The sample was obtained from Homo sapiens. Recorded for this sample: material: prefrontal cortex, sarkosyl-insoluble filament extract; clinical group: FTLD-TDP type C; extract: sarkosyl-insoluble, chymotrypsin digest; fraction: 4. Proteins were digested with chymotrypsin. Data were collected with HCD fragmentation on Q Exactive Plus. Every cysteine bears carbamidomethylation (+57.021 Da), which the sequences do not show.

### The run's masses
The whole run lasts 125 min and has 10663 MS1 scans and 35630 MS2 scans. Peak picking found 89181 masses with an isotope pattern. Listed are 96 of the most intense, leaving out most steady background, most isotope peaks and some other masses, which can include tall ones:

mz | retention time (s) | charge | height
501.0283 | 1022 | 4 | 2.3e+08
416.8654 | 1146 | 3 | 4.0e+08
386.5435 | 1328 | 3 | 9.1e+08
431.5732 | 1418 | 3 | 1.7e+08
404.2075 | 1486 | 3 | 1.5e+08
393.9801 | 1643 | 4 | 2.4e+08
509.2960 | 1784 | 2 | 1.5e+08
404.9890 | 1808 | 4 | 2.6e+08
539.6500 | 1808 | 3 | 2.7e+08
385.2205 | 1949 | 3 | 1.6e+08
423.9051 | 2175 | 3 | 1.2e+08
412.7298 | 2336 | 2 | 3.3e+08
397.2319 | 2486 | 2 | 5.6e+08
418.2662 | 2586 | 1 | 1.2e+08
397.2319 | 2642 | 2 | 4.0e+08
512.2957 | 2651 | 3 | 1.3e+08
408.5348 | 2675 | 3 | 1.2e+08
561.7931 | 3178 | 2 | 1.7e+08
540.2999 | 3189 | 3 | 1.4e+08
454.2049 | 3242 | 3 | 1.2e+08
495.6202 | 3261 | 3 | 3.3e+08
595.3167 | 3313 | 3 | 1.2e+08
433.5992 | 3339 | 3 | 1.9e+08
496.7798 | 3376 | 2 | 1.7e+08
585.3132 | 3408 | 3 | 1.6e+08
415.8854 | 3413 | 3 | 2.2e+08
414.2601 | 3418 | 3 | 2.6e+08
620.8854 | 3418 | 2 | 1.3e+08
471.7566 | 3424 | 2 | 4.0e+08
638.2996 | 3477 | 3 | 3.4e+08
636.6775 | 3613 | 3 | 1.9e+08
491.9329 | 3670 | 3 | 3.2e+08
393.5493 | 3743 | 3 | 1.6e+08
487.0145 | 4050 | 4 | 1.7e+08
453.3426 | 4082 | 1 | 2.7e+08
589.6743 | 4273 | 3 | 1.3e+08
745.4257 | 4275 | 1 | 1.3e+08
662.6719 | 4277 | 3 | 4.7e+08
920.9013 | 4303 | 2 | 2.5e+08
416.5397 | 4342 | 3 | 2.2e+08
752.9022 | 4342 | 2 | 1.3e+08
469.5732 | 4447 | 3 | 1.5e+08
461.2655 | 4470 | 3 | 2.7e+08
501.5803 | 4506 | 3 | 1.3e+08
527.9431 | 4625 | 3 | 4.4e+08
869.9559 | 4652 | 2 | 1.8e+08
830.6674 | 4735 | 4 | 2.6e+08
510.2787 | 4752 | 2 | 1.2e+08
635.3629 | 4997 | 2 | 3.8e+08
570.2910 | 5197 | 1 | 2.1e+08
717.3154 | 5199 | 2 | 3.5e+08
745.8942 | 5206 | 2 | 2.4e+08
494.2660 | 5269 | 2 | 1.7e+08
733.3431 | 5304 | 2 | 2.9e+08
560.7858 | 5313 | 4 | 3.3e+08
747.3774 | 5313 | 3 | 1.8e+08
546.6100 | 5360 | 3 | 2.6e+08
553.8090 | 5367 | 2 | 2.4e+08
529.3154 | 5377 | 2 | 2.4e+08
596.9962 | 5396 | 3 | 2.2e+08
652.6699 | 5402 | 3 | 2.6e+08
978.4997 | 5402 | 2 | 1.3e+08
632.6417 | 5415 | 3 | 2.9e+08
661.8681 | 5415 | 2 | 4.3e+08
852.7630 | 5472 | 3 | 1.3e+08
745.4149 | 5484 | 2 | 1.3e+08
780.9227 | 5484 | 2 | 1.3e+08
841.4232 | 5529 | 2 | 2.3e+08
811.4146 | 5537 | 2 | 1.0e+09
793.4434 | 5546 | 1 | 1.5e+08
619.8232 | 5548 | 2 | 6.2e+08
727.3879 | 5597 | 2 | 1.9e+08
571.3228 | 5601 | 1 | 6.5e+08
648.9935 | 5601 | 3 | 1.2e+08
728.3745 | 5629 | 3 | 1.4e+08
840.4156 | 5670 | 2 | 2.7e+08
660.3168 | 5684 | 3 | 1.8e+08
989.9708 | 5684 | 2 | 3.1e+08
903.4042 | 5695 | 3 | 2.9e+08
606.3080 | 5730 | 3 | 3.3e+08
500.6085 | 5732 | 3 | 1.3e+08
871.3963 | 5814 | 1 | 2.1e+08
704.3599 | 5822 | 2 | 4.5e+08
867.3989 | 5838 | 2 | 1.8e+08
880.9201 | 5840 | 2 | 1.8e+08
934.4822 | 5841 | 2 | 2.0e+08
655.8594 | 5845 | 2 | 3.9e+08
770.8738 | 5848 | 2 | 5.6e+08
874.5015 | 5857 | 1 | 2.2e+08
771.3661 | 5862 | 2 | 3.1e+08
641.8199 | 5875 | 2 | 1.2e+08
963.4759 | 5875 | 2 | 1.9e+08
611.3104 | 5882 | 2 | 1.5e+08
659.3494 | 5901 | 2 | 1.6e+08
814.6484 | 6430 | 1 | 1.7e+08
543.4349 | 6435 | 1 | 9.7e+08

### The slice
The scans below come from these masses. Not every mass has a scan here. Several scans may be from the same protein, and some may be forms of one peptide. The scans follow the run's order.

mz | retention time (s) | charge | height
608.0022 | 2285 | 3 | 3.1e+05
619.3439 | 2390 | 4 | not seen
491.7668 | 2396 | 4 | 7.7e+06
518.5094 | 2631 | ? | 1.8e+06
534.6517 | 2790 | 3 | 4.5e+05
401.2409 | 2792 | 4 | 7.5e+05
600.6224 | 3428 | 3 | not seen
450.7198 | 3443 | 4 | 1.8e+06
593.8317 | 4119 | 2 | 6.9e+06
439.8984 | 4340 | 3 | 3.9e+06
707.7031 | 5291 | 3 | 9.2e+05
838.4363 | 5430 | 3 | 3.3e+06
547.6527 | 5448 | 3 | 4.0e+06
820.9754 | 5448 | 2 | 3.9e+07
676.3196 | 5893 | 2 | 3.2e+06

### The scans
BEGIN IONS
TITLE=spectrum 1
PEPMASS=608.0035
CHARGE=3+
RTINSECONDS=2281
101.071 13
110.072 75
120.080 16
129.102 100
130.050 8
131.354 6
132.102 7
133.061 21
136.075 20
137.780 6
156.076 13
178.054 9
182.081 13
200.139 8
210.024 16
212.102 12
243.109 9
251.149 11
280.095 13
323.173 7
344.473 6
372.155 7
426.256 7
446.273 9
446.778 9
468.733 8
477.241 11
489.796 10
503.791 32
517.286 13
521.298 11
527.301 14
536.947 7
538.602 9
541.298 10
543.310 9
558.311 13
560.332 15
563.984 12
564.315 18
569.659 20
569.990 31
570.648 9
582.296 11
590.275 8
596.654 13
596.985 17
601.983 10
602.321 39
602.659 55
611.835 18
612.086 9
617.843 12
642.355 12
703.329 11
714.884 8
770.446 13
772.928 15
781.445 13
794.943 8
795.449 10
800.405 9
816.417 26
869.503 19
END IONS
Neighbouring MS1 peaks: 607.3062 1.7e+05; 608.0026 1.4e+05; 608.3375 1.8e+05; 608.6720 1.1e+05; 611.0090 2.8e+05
Matches:
#1 DGSRLIKVHLDKAQQN (very high, 99%)
Source protein: Small ribosomal subunit protein eS7 (RPS7, P62081)
Marked peaks: y1 (133.061); y6 (703.329); y7 (816.417); y8++ (477.241); y15+++ (569.659); b6 (642.355); b7 (770.446); b8 (869.503); b9++ (503.791); b10++ (560.332); b11++ (617.843); b14++ (781.445); y2-H2O (243.109); y3-NH3 (372.155); y8-NH3++ (468.733); b8-H2O++ (426.256); b14-NH3++ (772.928); prec-NH3+++ (602.321); immonium Q (101.071); immonium H (110.072); y15+++ 13C (569.990); prec-NH3+++ 13C (602.659)

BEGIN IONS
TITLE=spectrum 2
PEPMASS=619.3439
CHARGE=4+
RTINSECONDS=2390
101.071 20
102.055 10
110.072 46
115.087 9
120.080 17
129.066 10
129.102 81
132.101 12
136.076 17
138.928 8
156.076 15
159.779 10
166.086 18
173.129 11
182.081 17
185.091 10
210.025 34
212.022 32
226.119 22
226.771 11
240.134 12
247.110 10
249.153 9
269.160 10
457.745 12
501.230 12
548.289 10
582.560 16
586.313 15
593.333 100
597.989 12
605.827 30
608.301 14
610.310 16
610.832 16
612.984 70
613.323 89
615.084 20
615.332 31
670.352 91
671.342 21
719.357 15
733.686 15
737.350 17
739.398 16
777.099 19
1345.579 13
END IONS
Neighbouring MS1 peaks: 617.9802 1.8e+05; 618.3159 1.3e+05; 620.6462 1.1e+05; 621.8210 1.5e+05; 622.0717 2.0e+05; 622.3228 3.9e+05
Matches: unassigned

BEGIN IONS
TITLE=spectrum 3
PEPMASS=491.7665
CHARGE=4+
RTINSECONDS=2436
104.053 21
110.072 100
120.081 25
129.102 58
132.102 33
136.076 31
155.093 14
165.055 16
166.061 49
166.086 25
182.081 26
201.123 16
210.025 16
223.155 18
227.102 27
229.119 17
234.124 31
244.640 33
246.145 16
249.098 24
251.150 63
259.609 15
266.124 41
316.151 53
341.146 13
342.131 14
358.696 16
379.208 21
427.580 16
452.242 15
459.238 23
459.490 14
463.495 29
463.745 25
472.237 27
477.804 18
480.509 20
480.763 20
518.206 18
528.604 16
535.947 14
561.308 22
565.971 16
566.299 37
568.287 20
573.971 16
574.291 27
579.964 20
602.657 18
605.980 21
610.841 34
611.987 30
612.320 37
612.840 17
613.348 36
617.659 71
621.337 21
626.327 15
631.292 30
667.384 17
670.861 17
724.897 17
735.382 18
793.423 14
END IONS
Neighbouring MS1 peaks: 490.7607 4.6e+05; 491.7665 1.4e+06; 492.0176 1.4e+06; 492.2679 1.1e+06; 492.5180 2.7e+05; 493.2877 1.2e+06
Matches: unassigned

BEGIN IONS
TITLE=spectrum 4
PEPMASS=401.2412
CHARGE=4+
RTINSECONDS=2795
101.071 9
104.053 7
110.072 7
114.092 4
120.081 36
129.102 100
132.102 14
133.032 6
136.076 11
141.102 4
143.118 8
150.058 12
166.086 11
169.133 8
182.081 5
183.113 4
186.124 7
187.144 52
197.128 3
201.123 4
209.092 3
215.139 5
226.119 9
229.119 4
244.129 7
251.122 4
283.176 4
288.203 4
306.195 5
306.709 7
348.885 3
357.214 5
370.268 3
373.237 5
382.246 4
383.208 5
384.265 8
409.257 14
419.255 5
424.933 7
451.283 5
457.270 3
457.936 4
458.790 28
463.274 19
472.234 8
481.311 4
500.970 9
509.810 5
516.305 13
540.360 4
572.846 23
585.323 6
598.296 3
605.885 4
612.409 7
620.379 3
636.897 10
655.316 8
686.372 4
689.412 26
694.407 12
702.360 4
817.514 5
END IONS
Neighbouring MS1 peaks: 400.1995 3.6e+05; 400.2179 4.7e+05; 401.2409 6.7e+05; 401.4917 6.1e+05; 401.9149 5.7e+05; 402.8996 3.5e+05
Matches:
#1 TLDKLDVKGKRVVM (very high, 99%)
Source protein: Phosphoglycerate kinase 1 (PGK1, P00558)
Marked peaks: y1 (150.058); y6 (689.412); y7 (817.514); y7++ (409.257); y8++ (458.790); y8+++ (306.195); y9++ (516.305); y10++ (572.846); y11++ (636.897); y11+++ (424.933); y12++ (694.407); y12+++ (463.274); y13+++ (500.970); b2 (215.139); b6 (686.372); b8++ (457.270); b2-H2O (197.128); a2 (187.144); internal-KG (186.124); internal-LD-CO (201.123); internal-LD (229.119); internal-DK (244.129); internal-LDK (357.214); immonium M (104.053)

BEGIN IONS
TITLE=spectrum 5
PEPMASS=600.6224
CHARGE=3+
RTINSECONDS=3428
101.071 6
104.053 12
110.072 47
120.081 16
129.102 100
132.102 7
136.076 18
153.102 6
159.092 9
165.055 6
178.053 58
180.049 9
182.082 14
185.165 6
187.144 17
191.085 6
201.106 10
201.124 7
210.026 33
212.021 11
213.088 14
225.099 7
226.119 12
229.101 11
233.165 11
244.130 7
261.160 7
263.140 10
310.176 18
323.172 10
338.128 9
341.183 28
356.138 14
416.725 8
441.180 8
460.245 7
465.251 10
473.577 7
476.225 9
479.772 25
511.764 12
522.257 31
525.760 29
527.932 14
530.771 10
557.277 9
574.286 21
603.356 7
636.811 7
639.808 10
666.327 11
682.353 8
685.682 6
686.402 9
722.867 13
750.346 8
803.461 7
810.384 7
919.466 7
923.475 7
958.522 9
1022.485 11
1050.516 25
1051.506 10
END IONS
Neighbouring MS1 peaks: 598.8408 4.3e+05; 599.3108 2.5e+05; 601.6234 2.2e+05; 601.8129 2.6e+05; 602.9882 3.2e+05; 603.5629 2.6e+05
Matches:
#1 MSHLGRPDGVPMPDKY (very high, 99%)
Source protein: Phosphoglycerate kinase 1 (PGK1, P00558) (or a close relative)
Marked peaks: y1 (182.082); y2 (310.176); y4 (522.257); y6 (750.346); y12++ (666.327); y13++ (722.867); y14+++ (527.932); b3 (356.138); b6 (682.353); b9++ (476.225); b10 (1050.516); b10++ (525.760); b11++ (574.286); b12++ (639.808); b3-H2O (338.128); a2 (191.085); internal-PDK (341.183); internal-PMPD (441.180); immonium M (104.053); immonium H (110.072); immonium Y (136.076)

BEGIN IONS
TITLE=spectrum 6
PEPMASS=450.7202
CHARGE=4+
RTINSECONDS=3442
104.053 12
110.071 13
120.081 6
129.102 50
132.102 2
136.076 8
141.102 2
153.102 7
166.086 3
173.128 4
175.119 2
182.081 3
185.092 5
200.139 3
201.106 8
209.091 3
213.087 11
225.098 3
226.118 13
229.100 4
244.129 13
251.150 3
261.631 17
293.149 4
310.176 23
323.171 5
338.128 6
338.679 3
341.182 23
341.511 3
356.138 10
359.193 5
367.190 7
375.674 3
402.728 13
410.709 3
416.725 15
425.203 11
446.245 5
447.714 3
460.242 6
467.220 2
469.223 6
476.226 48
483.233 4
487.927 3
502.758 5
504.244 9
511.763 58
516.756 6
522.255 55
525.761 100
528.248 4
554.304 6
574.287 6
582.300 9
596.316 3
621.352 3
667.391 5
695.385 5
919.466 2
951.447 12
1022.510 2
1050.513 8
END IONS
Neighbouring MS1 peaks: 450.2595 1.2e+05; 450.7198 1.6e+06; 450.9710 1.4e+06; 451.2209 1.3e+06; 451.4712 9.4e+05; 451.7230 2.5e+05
The same neutral mass as scan 5, in a different charge state and at about the same time. Shared peaks include scan 5's b3, b9++, b10, b10++, b11++, y1, y2 and y4.
Matches:
#1 MSHLGRPDGVPMPDKY (very high, 99%)
Source protein: Phosphoglycerate kinase 1 (PGK1, P00558) (or a close relative)
Marked peaks: y1 (182.081); y2 (310.176); y3 (425.203); y4 (522.255); y4++ (261.631); y6++ (375.674); b3 (356.138); b4 (469.223); b8++ (447.714); b9 (951.447); b9++ (476.226); b10 (1050.513); b10++ (525.761); b11++ (574.287); y2-NH3 (293.149); y4-H2O (504.244); b3-H2O (338.128); b9-H2O++ (467.220); b10-H2O++ (516.756); internal-PD-CO (185.092); internal-PM-CO (201.106); internal-PD (213.087); internal-SH (225.098); internal-PM (229.100); internal-DK (244.129); internal-HL (251.150); internal-PDK (341.182); immonium M (104.053); immonium H (110.071); immonium Y (136.076)

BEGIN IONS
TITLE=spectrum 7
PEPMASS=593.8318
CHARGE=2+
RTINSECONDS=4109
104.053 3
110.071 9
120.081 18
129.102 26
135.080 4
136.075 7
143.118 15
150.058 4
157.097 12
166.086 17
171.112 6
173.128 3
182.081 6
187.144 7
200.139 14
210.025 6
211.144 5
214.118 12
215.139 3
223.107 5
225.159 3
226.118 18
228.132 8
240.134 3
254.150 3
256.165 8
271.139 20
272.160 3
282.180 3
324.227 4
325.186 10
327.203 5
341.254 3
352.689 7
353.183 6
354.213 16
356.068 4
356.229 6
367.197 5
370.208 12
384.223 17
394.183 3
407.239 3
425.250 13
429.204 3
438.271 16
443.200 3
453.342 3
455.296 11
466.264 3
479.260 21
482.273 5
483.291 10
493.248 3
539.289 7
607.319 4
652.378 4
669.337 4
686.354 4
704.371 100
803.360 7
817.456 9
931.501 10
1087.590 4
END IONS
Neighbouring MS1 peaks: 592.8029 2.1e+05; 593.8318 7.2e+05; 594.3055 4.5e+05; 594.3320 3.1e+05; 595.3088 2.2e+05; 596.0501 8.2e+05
Matches:
#1 VGVNLPQKAGGF (very high, 99%)
Source protein: Phosphoglycerate kinase 1 (PGK1, P00558)
Marked peaks: y1 (166.086); y2 (223.107); y5 (479.260); y6 (607.319); y7 (704.371); y7++ (352.689); y8 (817.456); y9 (931.501); y11 (1087.590); b2 (157.097); b3 (256.165); b4 (370.208); b5 (483.291); b4-NH3 (353.183); b5-NH3 (466.264); a2 (129.102); a5 (455.296); internal-KA (200.139); internal-LP (211.144); internal-VN (214.118); internal-PQ (226.118); internal-NL (228.132); internal-GVN (271.139); internal-NLP (325.186); internal-VNL (327.203); internal-PQK (354.213); internal-GVNL (384.223); internal-PQKA (425.250); internal-PQKAG (482.273); internal-PQKAGG (539.289); immonium F (120.081)

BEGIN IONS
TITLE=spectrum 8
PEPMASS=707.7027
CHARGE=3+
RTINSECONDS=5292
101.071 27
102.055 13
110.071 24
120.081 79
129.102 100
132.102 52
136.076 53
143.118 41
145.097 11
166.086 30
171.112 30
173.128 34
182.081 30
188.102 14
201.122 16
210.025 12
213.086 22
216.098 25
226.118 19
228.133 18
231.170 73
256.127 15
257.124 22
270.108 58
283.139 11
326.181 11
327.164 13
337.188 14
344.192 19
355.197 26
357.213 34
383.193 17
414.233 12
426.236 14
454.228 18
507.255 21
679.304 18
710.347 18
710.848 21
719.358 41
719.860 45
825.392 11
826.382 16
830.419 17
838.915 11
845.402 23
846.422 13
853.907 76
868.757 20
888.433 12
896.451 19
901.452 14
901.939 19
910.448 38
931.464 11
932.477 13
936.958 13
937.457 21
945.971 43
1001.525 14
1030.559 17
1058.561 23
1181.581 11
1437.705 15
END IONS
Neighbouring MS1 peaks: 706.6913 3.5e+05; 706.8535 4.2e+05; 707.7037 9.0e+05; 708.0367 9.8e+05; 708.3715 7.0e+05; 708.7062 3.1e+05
Matches:
#1 NTKYGDFGKAVQQPDGLAVL (very high, 99%)
Source protein: Carbonic anhydrase 2 (CA2, P00918)
Marked peaks: y1 (132.102); y2 (231.170); b2 (216.098); b3 (344.192); b4 (507.255); b6 (679.304); b11 (1181.581); b13 (1437.705); b13++ (719.358); b15++ (825.392); b16++ (853.907); b17++ (910.448); b18++ (945.971); b3-H2O (326.181); b3-NH3 (327.164); b13-H2O++ (710.347); b13-NH3++ (710.848); b16-NH3++ (845.402); b17-H2O++ (901.452); b17-NH3++ (901.939); b18-H2O++ (936.958); b18-NH3++ (937.457); a2 (188.102); internal-AV-CO (143.118); internal-AV (171.112); internal-PD (213.086); internal-QP (226.118); internal-VQ (228.133); internal-QQ (257.124); internal-PDG (270.108); internal-PDGL (383.193); internal-PDGLA (454.228); immonium Q (101.071); immonium F (120.081); immonium Y (136.076); b13++ 13C (719.860)

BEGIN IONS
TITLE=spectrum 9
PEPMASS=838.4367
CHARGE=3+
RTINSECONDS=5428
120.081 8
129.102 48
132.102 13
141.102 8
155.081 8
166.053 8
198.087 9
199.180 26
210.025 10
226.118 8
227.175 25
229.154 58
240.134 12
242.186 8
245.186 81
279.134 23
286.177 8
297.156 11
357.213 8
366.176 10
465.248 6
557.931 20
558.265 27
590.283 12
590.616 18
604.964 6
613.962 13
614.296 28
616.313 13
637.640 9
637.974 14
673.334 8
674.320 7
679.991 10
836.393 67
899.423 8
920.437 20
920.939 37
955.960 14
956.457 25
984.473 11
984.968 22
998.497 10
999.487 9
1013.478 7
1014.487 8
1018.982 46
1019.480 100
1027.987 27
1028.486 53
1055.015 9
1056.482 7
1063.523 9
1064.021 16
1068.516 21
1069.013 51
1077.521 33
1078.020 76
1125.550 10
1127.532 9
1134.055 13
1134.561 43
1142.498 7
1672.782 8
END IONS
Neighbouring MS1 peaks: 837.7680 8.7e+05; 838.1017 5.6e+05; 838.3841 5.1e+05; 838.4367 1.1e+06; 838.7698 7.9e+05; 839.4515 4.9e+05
Matches:
#1 LKDCVGPEVEKACANPAAGSVILL isolated at M+2 (very high, 99%)
Source protein: Phosphoglycerate kinase 1 (PGK1, P00558)
Marked peaks: y1 (132.102); y2 (245.186); b2 (242.186); b3 (357.213); b5 (616.313); b6 (673.334); b8 (899.423); b9 (998.497); b10 (1127.532); b15++ (836.393); b17++ (920.437); b18++ (955.960); b19++ (984.473); b20++ (1027.987); b21++ (1077.521); b22++ (1134.055); y2-H2O (227.175); b20-H2O++ (1018.982); b20-NH3++ (1019.480); b21-H2O++ (1068.516); b21-NH3++ (1069.013); b22-NH3++ (1125.550); internal-GP (155.081); internal-PAA (240.134); internal-PAAG (297.156); b17++ 13C (920.939); b18++ 13C (956.457); b19++ 13C (984.968); b20++ 13C (1028.486); b21++ 13C (1078.020); b22++ 13C (1134.561)

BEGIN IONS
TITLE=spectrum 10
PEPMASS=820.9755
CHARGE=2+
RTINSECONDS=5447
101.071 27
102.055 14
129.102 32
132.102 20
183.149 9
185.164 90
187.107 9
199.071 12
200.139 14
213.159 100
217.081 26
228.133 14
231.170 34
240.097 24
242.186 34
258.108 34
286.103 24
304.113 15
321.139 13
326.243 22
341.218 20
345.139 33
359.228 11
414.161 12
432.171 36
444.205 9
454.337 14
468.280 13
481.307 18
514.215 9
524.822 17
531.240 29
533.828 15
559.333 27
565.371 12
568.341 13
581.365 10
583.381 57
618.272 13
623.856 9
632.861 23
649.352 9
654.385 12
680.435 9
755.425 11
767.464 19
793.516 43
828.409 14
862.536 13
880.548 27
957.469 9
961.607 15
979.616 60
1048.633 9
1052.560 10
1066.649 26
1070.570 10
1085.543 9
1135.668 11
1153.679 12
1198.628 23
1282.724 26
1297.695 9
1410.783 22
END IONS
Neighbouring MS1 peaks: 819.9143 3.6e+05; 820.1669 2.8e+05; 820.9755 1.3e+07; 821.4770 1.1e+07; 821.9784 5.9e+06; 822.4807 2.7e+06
Matches:
#1 IVLKEPISVSSEQVL (very high, 99%)
Source protein: Carbonic anhydrase 2 (CA2, P00918)
Marked peaks: y1 (132.102); y2 (231.170); y3 (359.228); b2 (213.159); b3 (326.243); b4 (454.337); b5 (583.381); b6 (680.435); b7 (793.516); b8 (880.548); b9 (979.616); b10 (1066.649); b10++ (533.828); b11 (1153.679); b12 (1282.724); b13 (1410.783); b14++ (755.425); y3-H2O (341.218); y12-H2O (1297.695); y12-H2O++ (649.352); b5-H2O (565.371); b8-H2O (862.536); b9-H2O (961.607); b9-H2O++ (481.307); b10-H2O (1048.633); b10-H2O++ (524.822); b11-H2O (1135.668); b11-H2O++ (568.341); b12-H2O++ (632.861); a2 (185.164); internal-SV (187.107); internal-SE-H2O (199.071); internal-QV-CO (200.139); internal-SE (217.081); internal-QV (228.133); internal-EQ-H2O (240.097); internal-LK (242.186); internal-EQ (258.108); internal-SSE-H2O (286.103); internal-SSE (304.113); internal-SEQ (345.139); internal-SSEQ (432.171); internal-SEQV (444.205); internal-LKEP (468.280); immonium Q (101.071); immonium E (102.055)

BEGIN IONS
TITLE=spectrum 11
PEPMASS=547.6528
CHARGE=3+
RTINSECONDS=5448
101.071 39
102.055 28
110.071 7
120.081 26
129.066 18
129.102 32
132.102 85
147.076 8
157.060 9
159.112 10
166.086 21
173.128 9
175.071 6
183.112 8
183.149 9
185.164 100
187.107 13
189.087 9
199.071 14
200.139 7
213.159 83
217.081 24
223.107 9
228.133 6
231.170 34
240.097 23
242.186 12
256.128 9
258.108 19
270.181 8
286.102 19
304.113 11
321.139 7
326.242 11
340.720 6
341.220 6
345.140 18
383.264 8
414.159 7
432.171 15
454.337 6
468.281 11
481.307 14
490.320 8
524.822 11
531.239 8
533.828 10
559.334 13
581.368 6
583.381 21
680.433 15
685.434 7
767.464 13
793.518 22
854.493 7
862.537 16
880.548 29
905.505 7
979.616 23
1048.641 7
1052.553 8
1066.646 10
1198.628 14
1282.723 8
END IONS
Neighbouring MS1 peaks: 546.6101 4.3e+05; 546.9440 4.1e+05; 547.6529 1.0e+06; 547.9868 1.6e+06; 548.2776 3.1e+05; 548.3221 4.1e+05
The same neutral mass as scan 10, at another charge and at about the same time. Shared peaks include that scan's b7, b8, b9, b10, b10++, b12, y1 and y2.
Matches:
#1 IVLKEPISVSSEQVL (very high, 99%)
Source protein: Carbonic anhydrase 2 (CA2, P00918)
Marked peaks: y1 (132.102); y2 (231.170); b2 (213.159); b3 (326.242); b4 (454.337); b5 (583.381); b6 (680.433); b6++ (340.720); b7 (793.518); b8 (880.548); b9 (979.616); b10 (1066.646); b10++ (533.828); b12 (1282.723); y3-H2O (341.220); b8-H2O (862.537); b9-H2O++ (481.307); b10-H2O (1048.641); b10-H2O++ (524.822); a2 (185.164); internal-SS-CO (147.076); internal-SS-H2O (157.060); internal-SV-CO (159.112); internal-SS (175.071); internal-SV (187.107); internal-SE-CO (189.087); internal-SE-H2O (199.071); internal-QV-CO (200.139); internal-SE (217.081); internal-QV (228.133); internal-EQ-H2O (240.097); internal-LK (242.186); internal-EQ (258.108); internal-SSE-H2O (286.102); internal-SSE (304.113); internal-SEQ (345.140); internal-SSEQ (432.171); internal-LKEP (468.281); immonium Q (101.071); immonium E (102.055)

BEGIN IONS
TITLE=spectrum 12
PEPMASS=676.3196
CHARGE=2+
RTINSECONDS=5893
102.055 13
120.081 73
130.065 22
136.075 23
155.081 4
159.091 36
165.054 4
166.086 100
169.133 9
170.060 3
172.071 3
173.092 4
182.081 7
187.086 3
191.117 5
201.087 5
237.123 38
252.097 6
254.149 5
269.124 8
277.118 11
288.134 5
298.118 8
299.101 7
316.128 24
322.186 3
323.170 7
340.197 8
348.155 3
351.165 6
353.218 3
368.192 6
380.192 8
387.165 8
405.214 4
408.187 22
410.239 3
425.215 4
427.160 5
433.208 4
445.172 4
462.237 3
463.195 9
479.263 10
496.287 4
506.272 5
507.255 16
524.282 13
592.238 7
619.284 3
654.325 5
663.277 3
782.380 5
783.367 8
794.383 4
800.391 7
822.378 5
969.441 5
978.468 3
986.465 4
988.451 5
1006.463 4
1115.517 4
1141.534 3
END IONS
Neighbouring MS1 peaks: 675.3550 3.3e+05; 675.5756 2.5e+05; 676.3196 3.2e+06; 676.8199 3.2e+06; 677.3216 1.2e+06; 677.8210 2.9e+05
Matches:
#1 NGPVGVFEWEAF (very high, 99%)
Source protein: Phosphoglycerate kinase 1 (PGK1, P00558)
Marked peaks: y1 (166.086); y2 (237.123); b2 (172.071); b3 (269.124); b4 (368.192); b5 (425.215); b6 (524.282); b8 (800.391); b9 (986.465); b10 (1115.517); y3-H2O (348.155); y5-H2O (663.277); b3-NH3 (252.097); b4-NH3 (351.165); b5-NH3 (408.187); b6-H2O (506.272); b6-NH3 (507.255); b7-NH3 (654.325); b8-H2O (782.380); b8-NH3 (783.367); b9-NH3 (969.441); a4 (340.197); a6 (496.287); internal-GP (155.081); internal-EA-CO (173.092); internal-EA (201.087); internal-GPV (254.149); internal-FE (277.118); internal-EW-CO (288.134); internal-EW-H2O (298.118); internal-EW (316.128); internal-PVGV (353.218); internal-WEA (387.165); internal-EWE-H2O (427.160); internal-GVFE (433.208); internal-EWE (445.172); internal-FEW (463.195); internal-FEWE (592.238); immonium E (102.055); immonium F (120.081); immonium W (159.091)

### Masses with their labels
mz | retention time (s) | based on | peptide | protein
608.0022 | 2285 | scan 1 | DGSRLIKVHLDKAQQN | RPS7
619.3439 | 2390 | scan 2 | not assigned | -
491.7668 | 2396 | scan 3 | not assigned | -
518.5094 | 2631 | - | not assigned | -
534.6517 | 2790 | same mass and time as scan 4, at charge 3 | TLDKLDVKGKRVVM | PGK1
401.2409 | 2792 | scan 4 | TLDKLDVKGKRVVM | PGK1
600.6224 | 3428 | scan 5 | MSHLGRPDGVPMPDKY | PGK1 (or a close relative)
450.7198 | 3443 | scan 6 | MSHLGRPDGVPMPDKY | PGK1 (or a close relative)
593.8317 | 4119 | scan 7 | VGVNLPQKAGGF | PGK1
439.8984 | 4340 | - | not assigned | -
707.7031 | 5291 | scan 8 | NTKYGDFGKAVQQPDGLAVL | CA2
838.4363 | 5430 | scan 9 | LKDCVGPEVEKACANPAAGSVILL isolated at M+2 | PGK1
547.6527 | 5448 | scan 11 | IVLKEPISVSSEQVL | CA2
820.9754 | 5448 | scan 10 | IVLKEPISVSSEQVL | CA2
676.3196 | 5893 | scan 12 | NGPVGVFEWEAF | PGK1

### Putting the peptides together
- Scans 4, 5, 6, 7, 9 and 12: 5 peptides of Phosphoglycerate kinase 1 (PGK1, P00558). These scans cover residues 8-21, 61-76, 96-119, 177-188 and 337-348 of its 417 residues. 1 of the peptides could also come from a close relative.
- Scans 8, 10 and 11: 2 peptides of Carbonic anhydrase 2 (CA2, P00918). These scans cover residues 124-143 and 209-223 of its 260 residues.